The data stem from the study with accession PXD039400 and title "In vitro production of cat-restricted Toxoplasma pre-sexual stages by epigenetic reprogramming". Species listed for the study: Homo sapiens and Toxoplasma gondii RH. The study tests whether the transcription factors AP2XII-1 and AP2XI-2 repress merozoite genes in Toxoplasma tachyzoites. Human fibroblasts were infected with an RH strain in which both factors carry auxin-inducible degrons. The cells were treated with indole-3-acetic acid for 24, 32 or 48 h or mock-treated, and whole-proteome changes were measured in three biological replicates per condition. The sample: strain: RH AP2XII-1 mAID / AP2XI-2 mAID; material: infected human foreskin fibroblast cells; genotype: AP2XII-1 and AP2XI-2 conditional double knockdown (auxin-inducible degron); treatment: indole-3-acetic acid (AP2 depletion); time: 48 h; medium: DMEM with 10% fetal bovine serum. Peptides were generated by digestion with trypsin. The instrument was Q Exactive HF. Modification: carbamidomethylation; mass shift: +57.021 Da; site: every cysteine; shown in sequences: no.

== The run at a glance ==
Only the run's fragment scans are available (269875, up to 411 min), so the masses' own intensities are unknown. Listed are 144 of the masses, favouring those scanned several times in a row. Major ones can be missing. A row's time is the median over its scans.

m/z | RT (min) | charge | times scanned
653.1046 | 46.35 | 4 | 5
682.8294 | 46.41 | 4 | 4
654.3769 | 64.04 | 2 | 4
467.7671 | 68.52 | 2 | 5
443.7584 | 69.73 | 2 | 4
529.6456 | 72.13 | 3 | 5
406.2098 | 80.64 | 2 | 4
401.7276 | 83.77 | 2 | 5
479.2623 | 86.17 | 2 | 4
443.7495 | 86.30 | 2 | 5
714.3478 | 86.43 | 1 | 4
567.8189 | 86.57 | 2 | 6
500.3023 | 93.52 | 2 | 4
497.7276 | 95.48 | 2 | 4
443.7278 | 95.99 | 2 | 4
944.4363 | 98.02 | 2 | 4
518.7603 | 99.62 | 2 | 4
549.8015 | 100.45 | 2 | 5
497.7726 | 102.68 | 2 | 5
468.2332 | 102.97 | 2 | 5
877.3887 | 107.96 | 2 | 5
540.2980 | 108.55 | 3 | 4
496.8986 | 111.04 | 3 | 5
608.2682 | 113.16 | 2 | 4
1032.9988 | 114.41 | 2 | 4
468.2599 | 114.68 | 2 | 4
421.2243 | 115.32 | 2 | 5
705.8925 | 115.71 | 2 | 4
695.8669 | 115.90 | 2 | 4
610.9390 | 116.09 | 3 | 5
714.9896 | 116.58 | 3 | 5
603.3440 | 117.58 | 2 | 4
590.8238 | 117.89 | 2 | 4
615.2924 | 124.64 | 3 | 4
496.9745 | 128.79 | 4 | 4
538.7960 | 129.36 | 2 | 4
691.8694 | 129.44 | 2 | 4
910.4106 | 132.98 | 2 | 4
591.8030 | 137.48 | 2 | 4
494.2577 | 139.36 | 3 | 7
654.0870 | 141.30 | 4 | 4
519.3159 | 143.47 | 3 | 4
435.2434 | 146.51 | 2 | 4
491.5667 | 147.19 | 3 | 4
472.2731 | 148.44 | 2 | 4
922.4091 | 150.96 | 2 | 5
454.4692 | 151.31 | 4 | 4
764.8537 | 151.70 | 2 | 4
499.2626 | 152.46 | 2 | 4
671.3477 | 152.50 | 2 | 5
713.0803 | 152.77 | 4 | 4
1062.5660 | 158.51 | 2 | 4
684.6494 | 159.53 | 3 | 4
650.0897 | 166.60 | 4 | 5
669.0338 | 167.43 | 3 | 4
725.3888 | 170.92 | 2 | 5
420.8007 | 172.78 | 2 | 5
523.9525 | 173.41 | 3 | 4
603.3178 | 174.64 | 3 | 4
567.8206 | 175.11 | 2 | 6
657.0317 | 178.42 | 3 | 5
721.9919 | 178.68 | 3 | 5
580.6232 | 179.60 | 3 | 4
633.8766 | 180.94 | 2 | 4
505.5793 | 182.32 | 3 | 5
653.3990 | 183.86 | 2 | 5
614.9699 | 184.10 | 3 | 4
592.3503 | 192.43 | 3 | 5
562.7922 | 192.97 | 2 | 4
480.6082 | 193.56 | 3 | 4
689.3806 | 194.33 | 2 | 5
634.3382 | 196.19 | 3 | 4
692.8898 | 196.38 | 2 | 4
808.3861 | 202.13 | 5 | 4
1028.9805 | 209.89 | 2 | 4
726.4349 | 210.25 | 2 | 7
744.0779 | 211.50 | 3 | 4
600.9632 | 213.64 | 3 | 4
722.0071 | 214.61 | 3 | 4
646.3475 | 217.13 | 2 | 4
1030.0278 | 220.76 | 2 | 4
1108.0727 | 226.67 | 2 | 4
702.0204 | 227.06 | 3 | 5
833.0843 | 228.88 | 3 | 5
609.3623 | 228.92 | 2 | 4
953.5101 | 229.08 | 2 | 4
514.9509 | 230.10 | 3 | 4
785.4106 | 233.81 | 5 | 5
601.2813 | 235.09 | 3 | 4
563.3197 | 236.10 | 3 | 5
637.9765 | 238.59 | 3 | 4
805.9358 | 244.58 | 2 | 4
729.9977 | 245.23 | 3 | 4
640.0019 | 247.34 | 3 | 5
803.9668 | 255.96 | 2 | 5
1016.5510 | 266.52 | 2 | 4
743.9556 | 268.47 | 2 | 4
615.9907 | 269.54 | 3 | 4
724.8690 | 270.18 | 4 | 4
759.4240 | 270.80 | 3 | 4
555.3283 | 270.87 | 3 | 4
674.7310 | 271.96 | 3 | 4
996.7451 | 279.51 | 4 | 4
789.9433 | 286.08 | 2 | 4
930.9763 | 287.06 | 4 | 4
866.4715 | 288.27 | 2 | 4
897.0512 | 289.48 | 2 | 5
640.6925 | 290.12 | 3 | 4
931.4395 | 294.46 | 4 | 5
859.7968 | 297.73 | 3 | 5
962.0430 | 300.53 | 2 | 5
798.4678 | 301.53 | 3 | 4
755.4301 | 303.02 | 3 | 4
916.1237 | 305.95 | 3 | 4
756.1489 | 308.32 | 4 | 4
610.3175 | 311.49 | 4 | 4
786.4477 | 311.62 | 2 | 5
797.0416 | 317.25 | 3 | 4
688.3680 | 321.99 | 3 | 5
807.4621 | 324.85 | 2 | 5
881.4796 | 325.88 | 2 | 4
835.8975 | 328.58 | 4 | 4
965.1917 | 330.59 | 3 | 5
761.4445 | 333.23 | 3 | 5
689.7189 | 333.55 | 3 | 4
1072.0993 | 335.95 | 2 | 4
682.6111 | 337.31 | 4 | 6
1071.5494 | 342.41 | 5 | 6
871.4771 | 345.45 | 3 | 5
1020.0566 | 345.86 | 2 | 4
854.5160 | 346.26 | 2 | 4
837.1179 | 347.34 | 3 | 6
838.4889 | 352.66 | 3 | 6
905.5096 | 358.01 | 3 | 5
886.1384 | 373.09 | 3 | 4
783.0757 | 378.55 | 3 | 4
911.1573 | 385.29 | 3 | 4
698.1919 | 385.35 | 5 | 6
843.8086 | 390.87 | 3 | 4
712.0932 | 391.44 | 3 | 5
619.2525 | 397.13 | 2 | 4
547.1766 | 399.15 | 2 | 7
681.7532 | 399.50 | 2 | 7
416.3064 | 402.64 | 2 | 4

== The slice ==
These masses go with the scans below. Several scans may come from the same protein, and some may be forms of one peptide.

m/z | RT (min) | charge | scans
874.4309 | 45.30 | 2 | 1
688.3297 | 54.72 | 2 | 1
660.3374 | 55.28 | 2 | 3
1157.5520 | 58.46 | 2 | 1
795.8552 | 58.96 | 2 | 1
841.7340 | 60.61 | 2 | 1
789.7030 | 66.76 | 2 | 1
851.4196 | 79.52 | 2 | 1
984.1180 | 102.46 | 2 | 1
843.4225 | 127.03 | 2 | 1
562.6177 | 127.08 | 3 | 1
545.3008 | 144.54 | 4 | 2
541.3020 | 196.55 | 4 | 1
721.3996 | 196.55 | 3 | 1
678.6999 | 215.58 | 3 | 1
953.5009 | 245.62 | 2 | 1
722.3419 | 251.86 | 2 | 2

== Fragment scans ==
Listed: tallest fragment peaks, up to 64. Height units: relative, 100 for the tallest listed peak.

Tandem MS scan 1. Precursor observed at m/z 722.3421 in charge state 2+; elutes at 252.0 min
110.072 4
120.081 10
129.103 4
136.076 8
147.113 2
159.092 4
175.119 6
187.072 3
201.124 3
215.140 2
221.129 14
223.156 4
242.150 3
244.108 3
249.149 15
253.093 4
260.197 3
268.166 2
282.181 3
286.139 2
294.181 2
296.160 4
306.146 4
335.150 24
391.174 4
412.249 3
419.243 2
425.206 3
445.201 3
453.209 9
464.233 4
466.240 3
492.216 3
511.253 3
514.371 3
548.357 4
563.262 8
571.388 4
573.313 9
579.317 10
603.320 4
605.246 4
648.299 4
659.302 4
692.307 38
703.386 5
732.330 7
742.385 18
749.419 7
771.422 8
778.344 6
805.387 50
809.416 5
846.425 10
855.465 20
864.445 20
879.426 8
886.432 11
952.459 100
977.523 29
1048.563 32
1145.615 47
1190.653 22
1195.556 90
Interpreted peaks:
175.119,y1
335.150,y2
563.262,y4
692.307,y5
805.387,y6
952.459,y7
1195.556,y9
306.146,b3
221.129,a2
244.108,internal GW
391.174,internal FGW
120.081,imm F
159.092,imm W
What it could be: {"TFGWFIELDCR": "99%"}

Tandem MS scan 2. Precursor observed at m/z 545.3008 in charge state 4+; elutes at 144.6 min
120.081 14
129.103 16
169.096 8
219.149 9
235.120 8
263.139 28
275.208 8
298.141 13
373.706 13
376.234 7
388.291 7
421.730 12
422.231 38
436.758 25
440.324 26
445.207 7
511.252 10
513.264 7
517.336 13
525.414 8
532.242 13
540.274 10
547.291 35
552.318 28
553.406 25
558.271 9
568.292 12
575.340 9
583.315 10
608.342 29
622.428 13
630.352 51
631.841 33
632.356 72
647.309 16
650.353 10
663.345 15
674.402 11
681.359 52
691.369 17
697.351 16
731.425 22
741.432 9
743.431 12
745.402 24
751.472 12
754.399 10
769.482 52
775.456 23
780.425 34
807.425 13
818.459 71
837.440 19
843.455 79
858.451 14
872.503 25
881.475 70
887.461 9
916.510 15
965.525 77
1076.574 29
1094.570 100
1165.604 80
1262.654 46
Interpreted peaks:
275.208,y2
388.291,y3
517.336,y4
632.356,y5
731.425,y6
818.459,y7
965.525,y8
1094.570,y9
1165.604,y10
583.315,y10^2
1262.654,y11
631.841,y11^2
440.324,b4
553.406,b5
769.482,b7
916.510,b8
129.103,y1-H2O
1076.574,y9-H2O
622.428,b6-H2O
751.472,b7-H2O
376.234,b7-H2O^2
525.414,a5
169.096,internal PA
298.141,internal PAE
445.207,internal PAEF
532.242,internal PAEFS
120.081,imm F
What it could be: {"KLVVLSEM[Oxidation]PAEFSVDELKK": "99%"}

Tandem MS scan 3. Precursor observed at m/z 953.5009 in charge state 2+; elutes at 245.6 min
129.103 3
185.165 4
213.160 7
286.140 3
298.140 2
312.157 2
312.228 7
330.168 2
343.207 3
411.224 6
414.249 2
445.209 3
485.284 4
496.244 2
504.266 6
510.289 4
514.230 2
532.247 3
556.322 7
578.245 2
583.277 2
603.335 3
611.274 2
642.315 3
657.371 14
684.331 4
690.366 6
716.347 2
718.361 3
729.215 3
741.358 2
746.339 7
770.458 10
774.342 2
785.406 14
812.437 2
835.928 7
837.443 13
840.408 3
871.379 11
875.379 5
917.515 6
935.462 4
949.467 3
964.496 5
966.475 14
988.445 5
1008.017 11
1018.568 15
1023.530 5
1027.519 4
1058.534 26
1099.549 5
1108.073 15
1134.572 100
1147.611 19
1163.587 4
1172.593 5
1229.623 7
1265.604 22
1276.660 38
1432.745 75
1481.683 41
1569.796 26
Interpreted peaks:
504.266,y4
603.335,y5
690.366,y6
837.443,y7
966.475,y8
1134.572,y10
1265.604,y11
1481.683,y13
213.160,b2
312.228,b3
129.103,y1-H2O
185.165,a2
298.140,internal PAE
312.157,internal LSE-H2O
330.168,internal LSE
445.209,internal PAEF
What it could be: {"LVVLSEMPAEFSVDELK": "99%"}
Probably mixed in: GVELNEVTSSGLTHGVEETFLTAAAPAR [z=3] - b3 286.140, y3 343.207, y4 414.249, y5 485.284, y6 556.322, y7 657.371, y8 770.458, y9 917.515, y10 1018.568, y11 1147.611, y12 1276.660, y14 1432.745, y15 1569.796

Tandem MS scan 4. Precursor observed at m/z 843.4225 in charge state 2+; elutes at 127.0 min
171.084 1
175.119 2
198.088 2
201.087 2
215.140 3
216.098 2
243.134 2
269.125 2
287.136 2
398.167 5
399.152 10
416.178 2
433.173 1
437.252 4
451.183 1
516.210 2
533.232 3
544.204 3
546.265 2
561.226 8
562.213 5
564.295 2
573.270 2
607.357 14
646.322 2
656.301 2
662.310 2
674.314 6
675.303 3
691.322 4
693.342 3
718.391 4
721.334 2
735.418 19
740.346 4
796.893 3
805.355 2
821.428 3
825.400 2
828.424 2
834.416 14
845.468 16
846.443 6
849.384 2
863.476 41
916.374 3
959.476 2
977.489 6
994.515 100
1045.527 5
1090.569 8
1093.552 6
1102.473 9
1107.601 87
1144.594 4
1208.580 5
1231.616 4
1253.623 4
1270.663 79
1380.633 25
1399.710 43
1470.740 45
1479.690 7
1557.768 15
Interpreted peaks:
175.119,y1
437.252,y3
607.357,y5
735.418,y6
863.476,y7
994.515,y8
1107.601,y9
1270.663,y10
1399.710,y11
1470.740,y12
1557.768,y13
216.098,b2
287.136,b3
416.178,b4
718.391,y6-NH3
846.443,y7-NH3
977.489,y8-NH3
1090.569,y9-NH3
198.088,b2-H2O
269.125,b3-H2O
398.167,b4-H2O
399.152,b4-NH3
562.213,b5-NH3
674.314,b6-H2O
675.303,b6-NH3
805.355,b7-H2O
834.416,precursor-H2O^2
201.087,internal AE
451.183,internal SAEY
What it could be: {"QSAEYLMQQGLYVR": "99%"}
Probably mixed in: ELLESNFTLVGDDGTNKEATSTGK [z=3] - b2 243.134, y7 693.342, y11 1093.552, y12 1208.580, y14 1380.633, y15 1479.690

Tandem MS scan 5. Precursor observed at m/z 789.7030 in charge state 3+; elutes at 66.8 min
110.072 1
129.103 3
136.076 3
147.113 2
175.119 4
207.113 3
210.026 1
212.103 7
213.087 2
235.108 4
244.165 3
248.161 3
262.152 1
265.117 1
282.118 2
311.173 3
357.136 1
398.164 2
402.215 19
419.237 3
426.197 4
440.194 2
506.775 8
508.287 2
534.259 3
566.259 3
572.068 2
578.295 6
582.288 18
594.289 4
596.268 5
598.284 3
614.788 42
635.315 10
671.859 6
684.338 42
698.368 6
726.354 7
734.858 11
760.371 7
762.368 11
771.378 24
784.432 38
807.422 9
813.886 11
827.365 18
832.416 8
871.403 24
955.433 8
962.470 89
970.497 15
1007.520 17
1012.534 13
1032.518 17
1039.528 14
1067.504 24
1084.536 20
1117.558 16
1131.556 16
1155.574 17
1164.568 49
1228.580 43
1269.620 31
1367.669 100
Interpreted peaks:
147.113,y1
248.161,y2
784.432,y7
970.497,y8
1084.536,y9
1155.574,y10
578.295,y10^2
1367.669,y12
684.338,y12^2
734.858,y13^2
813.886,y15^2
871.403,y16^2
129.103,y1-H2O
1067.504,y9-NH3
534.259,y9-NH3^2
726.354,y13-NH3^2
398.164,internal DAPN
426.197,internal PNVD
What it could be: {"EDAPNVDASTPDANWPRPGETK": "90%"}

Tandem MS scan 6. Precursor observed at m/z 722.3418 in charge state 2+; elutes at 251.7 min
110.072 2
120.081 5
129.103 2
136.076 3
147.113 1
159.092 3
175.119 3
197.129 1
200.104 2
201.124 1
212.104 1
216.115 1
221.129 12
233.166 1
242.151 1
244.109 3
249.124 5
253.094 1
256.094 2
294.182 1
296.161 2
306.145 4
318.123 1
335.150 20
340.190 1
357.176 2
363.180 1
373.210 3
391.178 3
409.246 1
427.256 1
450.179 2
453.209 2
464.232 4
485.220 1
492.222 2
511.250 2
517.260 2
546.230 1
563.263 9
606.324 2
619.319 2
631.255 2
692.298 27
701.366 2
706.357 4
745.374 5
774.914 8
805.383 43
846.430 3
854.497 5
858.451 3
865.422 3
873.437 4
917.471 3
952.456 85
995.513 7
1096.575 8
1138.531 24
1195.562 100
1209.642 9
The same precursor as scan 1 and at about the same time. Recurring here: scan 1's b3, y1, y2, y4, y5, y6, y7 and y9.
Interpreted peaks:
175.119,y1
335.150,y2
450.179,y3
563.263,y4
692.298,y5
805.383,y6
952.456,y7
1138.531,y8
1195.562,y9
249.124,b2
306.145,b3
492.222,b4
318.123,y2-NH3
546.230,y4-NH3
221.129,a2
464.232,a4
216.115,internal GW-CO
244.109,internal GW
391.178,internal FGW
120.081,imm F
159.092,imm W
What it could be: {"TFGWFIELDCR": "99%"}

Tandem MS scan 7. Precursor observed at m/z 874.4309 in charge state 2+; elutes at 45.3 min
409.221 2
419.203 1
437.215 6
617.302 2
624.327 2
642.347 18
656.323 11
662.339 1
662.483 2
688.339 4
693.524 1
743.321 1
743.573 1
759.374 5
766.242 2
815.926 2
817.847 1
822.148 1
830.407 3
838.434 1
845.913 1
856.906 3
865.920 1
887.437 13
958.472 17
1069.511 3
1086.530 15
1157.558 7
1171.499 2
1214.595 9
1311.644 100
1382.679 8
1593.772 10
Interpreted peaks:
617.302,y6
688.339,y7
759.374,y8
830.407,y9
887.437,y10
958.472,y11
1086.530,y12
1157.558,y13
1214.595,y14
1311.644,y15
656.323,y15^2
1382.679,y16
1593.772,y19
845.913,y20^2
437.215,b6
1069.511,y12-NH3
419.203,b6-H2O
409.221,a6
865.920,precursor-NH3^2
What it could be: {"GPGGPAPGAQAGAAAGAGQER": "99%"}

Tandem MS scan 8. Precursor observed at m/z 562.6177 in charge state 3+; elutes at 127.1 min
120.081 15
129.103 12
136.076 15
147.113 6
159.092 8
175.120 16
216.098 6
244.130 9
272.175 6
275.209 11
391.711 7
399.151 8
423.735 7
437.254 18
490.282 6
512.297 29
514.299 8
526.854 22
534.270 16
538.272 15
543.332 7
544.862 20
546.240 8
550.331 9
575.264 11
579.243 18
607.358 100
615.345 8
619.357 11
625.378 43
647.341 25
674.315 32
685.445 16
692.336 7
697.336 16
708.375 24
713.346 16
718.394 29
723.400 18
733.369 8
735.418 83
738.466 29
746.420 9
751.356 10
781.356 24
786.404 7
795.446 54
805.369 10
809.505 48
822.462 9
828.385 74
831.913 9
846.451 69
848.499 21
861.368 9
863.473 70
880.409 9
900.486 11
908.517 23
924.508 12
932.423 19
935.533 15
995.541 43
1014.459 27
The same neutral mass as scan 4, at another charge and at about the same time. Recurring here: scan 4's b2, y1, y3, y5, y6 and y7.
Interpreted peaks:
175.120,y1
437.254,y3
550.331,y4
607.358,y5
735.418,y6
863.473,y7
216.098,b2
579.243,b5
718.394,y6-NH3
846.451,y7-NH3
399.151,b4-NH3
674.315,b6-H2O
136.076,imm Y
What it could be: {"QSAEYLMQQGLYVR": "99%"}

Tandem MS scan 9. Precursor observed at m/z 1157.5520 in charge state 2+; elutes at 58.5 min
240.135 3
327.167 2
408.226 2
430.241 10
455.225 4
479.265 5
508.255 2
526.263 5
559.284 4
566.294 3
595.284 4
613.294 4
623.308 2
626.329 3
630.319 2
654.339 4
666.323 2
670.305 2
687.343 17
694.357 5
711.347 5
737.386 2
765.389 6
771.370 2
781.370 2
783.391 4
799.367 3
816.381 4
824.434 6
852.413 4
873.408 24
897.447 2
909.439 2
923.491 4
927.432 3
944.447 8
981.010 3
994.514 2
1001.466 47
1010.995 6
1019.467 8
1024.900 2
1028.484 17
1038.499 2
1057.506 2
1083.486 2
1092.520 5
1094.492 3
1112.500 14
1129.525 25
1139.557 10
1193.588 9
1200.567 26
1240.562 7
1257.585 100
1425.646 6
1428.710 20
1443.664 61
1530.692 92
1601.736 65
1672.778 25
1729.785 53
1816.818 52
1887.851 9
Interpreted peaks:
430.241,y4
559.284,y5
630.319,y6
687.343,y7
816.381,y8
873.408,y9
944.447,y10
1001.466,y11
1129.525,y12
1200.567,y13
1257.585,y14
1443.664,y15
1530.692,y16
1601.736,y17
1672.778,y18
1729.785,y19
1816.818,y20
1887.851,y21
1028.484,y23^2
783.391,b10
613.294,y6-NH3
670.305,y7-NH3
799.367,y8-NH3
927.432,y10-NH3
1112.500,y12-NH3
1240.562,y14-NH3
1425.646,y15-H2O
1019.467,y23-H2O^2
240.135,b3-H2O
408.226,b5-H2O
479.265,b6-H2O
566.294,b7-H2O
623.308,b8-H2O
694.357,b9-H2O
765.389,b10-H2O
852.413,b11-H2O
1038.499,b12-H2O
327.167,internal GTPA
455.225,internal PAASGA
What it could be: {"VGTPAASGAASWGAQGAGEGAEGPTR with an M+1 precursor": "99%"}

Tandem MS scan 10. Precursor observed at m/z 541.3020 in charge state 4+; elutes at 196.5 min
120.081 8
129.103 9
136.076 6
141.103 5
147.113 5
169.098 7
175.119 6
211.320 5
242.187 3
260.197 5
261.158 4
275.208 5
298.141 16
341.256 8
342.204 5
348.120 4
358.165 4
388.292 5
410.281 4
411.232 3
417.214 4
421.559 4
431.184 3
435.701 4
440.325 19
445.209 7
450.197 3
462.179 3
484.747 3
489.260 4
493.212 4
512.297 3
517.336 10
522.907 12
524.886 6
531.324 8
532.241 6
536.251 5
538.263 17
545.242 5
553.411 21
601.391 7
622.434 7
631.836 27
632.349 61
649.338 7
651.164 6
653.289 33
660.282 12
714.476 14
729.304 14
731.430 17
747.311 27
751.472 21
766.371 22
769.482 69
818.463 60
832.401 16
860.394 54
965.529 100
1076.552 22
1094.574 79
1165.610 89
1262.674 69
Relative to scan 2, the neutral mass is about 16.00 Da lighter. Shared peaks include scan 2's y4, y6, y7, y8, y9, y10, y11 and y11^2.
Interpreted peaks:
147.113,y1
275.208,y2
388.292,y3
517.336,y4
731.430,y6
818.463,y7
965.529,y8
1094.574,y9
1165.610,y10
1262.674,y11
631.836,y11^2
421.559,y11^3
242.187,b2
341.256,b3
440.325,b4
553.411,b5
769.482,b7
129.103,y1-H2O
622.434,b6-H2O
751.472,b7-H2O
141.103,internal PA-CO
169.098,internal PA
298.141,internal PAE
348.120,internal SEM
445.209,internal PAEF
532.241,internal PAEFS
120.081,imm F
What it could be: {"KLVVLSEMPAEFSVDELKK": "99%"}

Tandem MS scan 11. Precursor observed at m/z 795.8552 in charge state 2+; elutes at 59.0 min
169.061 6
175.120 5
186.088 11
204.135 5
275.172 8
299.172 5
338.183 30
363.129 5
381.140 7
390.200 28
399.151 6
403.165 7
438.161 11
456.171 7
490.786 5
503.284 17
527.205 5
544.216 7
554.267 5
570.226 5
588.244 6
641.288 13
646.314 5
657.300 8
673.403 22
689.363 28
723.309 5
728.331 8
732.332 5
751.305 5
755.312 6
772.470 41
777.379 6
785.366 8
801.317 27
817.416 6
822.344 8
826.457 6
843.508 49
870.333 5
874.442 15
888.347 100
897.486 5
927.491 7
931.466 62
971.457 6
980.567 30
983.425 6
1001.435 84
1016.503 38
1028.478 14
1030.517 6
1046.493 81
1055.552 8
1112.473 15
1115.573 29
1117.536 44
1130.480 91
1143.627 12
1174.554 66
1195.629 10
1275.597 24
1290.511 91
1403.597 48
Interpreted peaks:
204.135,y2
275.172,y3
390.200,y4
503.284,y5
689.363,y6
817.416,y7
874.442,y8
931.466,y9
1046.493,y10
1117.536,y11
1174.554,y12
1275.597,y13
1028.478,y10-H2O
169.061,b2-H2O
399.151,b4-H2O
456.171,b5-H2O
What it could be: {"EGETGADGGQWIDAGK": "99%"}

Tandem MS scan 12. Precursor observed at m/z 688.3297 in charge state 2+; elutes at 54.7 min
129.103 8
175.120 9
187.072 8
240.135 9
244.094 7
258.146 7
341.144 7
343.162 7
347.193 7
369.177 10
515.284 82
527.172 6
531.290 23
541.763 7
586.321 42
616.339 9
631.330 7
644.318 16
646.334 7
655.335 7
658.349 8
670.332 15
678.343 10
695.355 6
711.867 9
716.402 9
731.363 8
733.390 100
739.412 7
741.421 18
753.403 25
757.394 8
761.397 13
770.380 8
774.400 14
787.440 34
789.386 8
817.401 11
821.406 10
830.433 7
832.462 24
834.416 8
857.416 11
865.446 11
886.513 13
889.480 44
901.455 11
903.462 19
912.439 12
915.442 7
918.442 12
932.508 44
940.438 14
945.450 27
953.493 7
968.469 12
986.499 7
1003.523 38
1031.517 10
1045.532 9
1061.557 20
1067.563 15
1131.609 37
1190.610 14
Interpreted peaks:
347.193,y3
515.284,y5
586.321,y6
733.390,y7
832.462,y8
889.480,y9
1003.523,y10
187.072,b2
244.094,b3
129.103,y1-H2O
258.146,y2-H2O
986.499,y10-NH3
527.172,b6-NH3
240.135,internal APA
369.177,internal PAAE
What it could be: {"GEGENGVFAPAAEK": "99%"}

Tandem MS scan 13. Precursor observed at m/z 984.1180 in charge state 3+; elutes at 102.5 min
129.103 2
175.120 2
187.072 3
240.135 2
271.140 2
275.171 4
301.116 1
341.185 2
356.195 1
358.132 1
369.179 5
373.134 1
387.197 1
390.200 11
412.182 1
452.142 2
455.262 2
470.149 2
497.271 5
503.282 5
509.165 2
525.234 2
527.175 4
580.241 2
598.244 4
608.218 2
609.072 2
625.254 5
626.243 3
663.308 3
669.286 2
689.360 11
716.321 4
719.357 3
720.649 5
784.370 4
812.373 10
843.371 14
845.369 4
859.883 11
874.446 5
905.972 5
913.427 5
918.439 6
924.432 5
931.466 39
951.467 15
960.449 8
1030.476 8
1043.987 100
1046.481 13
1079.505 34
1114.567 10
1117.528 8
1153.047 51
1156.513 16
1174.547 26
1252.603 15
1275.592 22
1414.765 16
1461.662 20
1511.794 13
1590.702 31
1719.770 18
Interpreted peaks:
275.171,y3
390.200,y4
503.282,y5
689.360,y6
874.446,y8
931.466,y9
1046.481,y10
1117.528,y11
1174.547,y12
1275.592,y13
1461.662,y15
1590.702,y16
924.432,y18^2
1043.987,y21^2
1079.505,y22^2
1153.047,y23^2
187.072,b2
373.134,b4
129.103,y1-H2O
470.149,b5-NH3
527.175,b6-NH3
625.254,b7-H2O
626.243,b7-NH3
843.371,b9-H2O
240.135,internal APA
271.140,internal NGV
301.116,internal GEN
369.179,internal PAAE
497.271,internal PAAEK
What it could be: {"GEGENGVFAPAAEKEGETGADGGQWIDAGK with an M+3 precursor": "70%", "GEGEN[Deamidated]GVFAPAAEKEGETGADGGQWIDAGK with an M+2 precursor": "30%"}

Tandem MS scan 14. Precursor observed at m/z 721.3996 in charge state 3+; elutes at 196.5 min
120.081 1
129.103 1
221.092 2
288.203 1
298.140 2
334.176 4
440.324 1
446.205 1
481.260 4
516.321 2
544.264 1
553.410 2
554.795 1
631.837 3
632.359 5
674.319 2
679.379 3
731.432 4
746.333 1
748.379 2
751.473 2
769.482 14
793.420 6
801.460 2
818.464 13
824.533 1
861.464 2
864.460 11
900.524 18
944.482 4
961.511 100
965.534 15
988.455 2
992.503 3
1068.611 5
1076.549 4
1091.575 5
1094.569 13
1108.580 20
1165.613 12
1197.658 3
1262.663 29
The same neutral mass as scan 10, at another charge and at about the same time. The peaks in common include that scan's b7, y6, y7, y8, y9, y10, y11 and y11^2.
Interpreted peaks:
632.359,y5
731.432,y6
818.464,y7
965.534,y8
1094.569,y9
1165.613,y10
1262.663,y11
631.837,y11^2
440.324,b4
553.410,b5
769.482,b7
900.524,b8
1068.611,b10
1197.658,b11
129.103,y1-H2O
751.473,b7-H2O
298.140,internal PAE
334.176,internal FSV
120.081,imm F
What it could be: {"KLVVLSEMPAEFSVDELKK": "99%"}

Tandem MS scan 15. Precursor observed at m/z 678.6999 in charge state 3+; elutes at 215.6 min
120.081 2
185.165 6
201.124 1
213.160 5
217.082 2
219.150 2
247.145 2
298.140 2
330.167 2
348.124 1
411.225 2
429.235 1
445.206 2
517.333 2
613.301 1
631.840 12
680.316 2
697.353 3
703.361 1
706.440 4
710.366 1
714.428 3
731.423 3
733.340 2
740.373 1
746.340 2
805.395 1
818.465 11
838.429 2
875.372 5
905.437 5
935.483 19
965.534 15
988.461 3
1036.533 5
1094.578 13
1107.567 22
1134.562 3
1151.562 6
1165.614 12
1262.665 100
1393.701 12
Relative to scan 3, this peptide measures about 128.09 Da heavier. Recurring here: that scan's b2. Moved by the same mass: that scan's y6 to 818.465 (y7 here), y7 to 965.534 (y8 here), y8 to 1094.578 (y9 here), y10 to 1262.665 (y11 here), y11 to 1393.701 (y12 here).
Interpreted peaks:
517.333,y4
818.465,y7
965.534,y8
1094.578,y9
1165.614,y10
1262.665,y11
631.840,y11^2
1393.701,y12
697.353,y12^2
805.395,y14^2
213.160,b2
935.483,b17-H2O^2
185.165,a2
201.124,internal LS
217.082,internal SE
298.140,internal PAE
330.167,internal LSE
348.124,internal SEM
429.235,internal VLSE
445.206,internal PAEF
120.081,imm F
What it could be: {"LVVLSEMPAEFSVDELKK": "99%"}

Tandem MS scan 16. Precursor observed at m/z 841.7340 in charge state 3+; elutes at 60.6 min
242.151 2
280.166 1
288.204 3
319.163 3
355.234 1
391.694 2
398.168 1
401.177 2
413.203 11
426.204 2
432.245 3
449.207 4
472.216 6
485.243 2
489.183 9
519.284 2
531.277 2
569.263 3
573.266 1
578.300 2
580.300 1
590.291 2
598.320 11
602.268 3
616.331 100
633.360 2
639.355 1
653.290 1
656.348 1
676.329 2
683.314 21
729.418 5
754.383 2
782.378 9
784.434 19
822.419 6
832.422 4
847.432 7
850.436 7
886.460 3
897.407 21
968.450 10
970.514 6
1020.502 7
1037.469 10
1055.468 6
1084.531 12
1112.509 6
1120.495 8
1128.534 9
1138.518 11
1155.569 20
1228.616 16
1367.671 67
Against scan 5, the neutral mass is about 156.09 Da heavier. Recurring here: that scan's y7, y8, y10^2 and y12.
Interpreted peaks:
531.277,y5
784.434,y7
970.514,y8
578.300,y10^2
1367.671,y12
401.177,b3
472.216,b4
569.263,b5
683.314,b6
782.378,b7
391.694,b7^2
897.407,b8
449.207,b8^2
968.450,b9
1055.468,b10
1138.518,b21^2
1037.469,b10-H2O
754.383,a7
398.168,internal DAPN
What it could be: {"REDAPNVDASTPDANWPRPGETK": "99%"}

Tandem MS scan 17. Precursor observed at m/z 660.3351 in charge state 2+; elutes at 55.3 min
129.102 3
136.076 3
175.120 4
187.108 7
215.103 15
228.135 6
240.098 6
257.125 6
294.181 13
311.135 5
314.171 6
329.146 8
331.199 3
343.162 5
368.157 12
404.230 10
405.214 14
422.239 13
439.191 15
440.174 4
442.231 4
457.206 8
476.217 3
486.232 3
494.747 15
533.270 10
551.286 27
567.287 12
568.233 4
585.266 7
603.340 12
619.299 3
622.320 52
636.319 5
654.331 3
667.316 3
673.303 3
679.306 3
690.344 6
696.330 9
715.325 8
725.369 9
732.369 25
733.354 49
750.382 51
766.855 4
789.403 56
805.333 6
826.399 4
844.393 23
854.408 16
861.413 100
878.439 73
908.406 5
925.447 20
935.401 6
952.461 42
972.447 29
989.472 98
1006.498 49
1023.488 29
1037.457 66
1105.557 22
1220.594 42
Interpreted peaks:
294.181,y2
422.239,y3
551.286,y4
622.320,y5
750.382,y6
878.439,y7
1006.498,y8
1105.557,y9
1220.594,y10
215.103,b2
314.171,b3
442.231,b4
129.102,y1-H2O
404.230,y3-H2O
405.214,y3-NH3
533.270,y4-H2O
732.369,y6-H2O
733.354,y6-NH3
861.413,y7-NH3
989.472,y8-NH3
494.747,y8-H2O^2
187.108,a2
228.135,internal VQ
257.125,internal QQ
311.135,internal QAE-H2O
329.146,internal QAE
343.162,internal DVQ
457.206,internal QQAE
476.217,internal AEQF
What it could be: {"VDVQQQAEQFK": "99%"}

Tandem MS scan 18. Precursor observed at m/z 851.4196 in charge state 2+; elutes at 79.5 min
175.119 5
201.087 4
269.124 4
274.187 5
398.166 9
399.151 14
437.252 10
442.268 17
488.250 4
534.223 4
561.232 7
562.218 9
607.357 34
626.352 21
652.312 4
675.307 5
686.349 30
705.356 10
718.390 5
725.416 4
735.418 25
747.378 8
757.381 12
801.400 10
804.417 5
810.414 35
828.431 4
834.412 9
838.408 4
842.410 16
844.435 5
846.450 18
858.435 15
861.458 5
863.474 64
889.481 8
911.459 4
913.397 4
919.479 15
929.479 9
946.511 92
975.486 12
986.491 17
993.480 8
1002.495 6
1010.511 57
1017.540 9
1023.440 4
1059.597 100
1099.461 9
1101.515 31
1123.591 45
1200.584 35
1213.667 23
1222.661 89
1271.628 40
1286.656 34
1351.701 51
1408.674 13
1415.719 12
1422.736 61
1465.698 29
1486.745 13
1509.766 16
Compared with scan 8, the neutral mass is about 15.99 Da heavier. Shared peaks include scan 8's y1, y3, y5, y6 and y7.
Interpreted peaks:
175.119,y1
274.187,y2
437.252,y3
607.357,y5
735.418,y6
863.474,y7
1010.511,y8
1123.591,y9
1286.656,y10
1486.745,y12
718.390,y6-NH3
846.450,y7-NH3
946.511,y8-CH4SO
993.480,y8-NH3
1059.597,y9-CH4SO
1222.661,y10-CH4SO
1351.701,y11-CH4SO
1422.736,y12-CH4SO
1509.766,y13-CH4SO
269.124,b3-H2O
398.166,b4-H2O
399.151,b4-NH3
561.232,b5-H2O
562.218,b5-NH3
675.307,b6-NH3
842.410,precursor-H2O^2
What it could be: {"QSAEYLM[Oxidation]QQGLYVR": "99%"}

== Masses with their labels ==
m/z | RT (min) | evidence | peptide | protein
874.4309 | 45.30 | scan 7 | GPGGPAPGAQAGAAAGAGQER | Nuclear transport factor 2 (Ntf2) domain-containing protein (B9PP21)
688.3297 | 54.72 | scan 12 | GEGENGVFAPAAEK | Nuclear transport factor 2 (Ntf2) domain-containing protein (B9PP21)
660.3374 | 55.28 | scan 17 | VDVQQQAEQFK | Nuclear transport factor 2 (Ntf2) domain-containing protein (B9PP21)
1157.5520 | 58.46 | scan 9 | VGTPAASGAASWGAQGAGEGAEGPTR with an M+1 precursor | Nuclear transport factor 2 (Ntf2) domain-containing protein (B9PP21)
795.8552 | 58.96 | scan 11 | EGETGADGGQWIDAGK | Nuclear transport factor 2 (Ntf2) domain-containing protein (B9PP21)
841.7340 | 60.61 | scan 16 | REDAPNVDASTPDANWPRPGETK | Nuclear transport factor 2 (Ntf2) domain-containing protein (B9PP21)
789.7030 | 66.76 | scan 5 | EDAPNVDASTPDANWPRPGETK | Nuclear transport factor 2 (Ntf2) domain-containing protein (B9PP21)
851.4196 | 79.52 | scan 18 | QSAEYLM[Oxidation]QQGLYVR | Nuclear transport factor 2 (Ntf2) domain-containing protein (B9PP21)
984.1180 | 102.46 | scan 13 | GEGENGVFAPAAEKEGETGADGGQWIDAGK with an M+3 precursor (uncertain) | Nuclear transport factor 2 (Ntf2) domain-containing protein (B9PP21)
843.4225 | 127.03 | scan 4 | QSAEYLMQQGLYVR | Nuclear transport factor 2 (Ntf2) domain-containing protein (B9PP21)
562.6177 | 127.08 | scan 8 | QSAEYLMQQGLYVR | Nuclear transport factor 2 (Ntf2) domain-containing protein (B9PP21)
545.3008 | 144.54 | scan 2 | KLVVLSEM[Oxidation]PAEFSVDELKK | Nuclear transport factor 2 (Ntf2) domain-containing protein (B9PP21)
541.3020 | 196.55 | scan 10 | KLVVLSEMPAEFSVDELKK | Nuclear transport factor 2 (Ntf2) domain-containing protein (B9PP21)
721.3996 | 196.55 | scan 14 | KLVVLSEMPAEFSVDELKK | Nuclear transport factor 2 (Ntf2) domain-containing protein (B9PP21)
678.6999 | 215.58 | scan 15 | LVVLSEMPAEFSVDELKK | Nuclear transport factor 2 (Ntf2) domain-containing protein (B9PP21)
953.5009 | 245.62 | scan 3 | LVVLSEMPAEFSVDELK | Nuclear transport factor 2 (Ntf2) domain-containing protein (B9PP21)
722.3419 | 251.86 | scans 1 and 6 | TFGWFIELDCR | Nuclear transport factor 2 (Ntf2) domain-containing protein (B9PP21)

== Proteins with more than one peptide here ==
- Scans 1, 2, 3, 4, 5, 6, 7, 8, 9, 10, 11, 12, 13, 14, 15, 16, 17 and 18: 13 peptides of Nuclear transport factor 2 (Ntf2) domain-containing protein (BN1205_103690, B9PP21, Toxoplasma gondii). These scans cover residues 457-479, 484-494, 549-574, 584-602, 627-651, 715-744 and 748-768 of its 797 residues.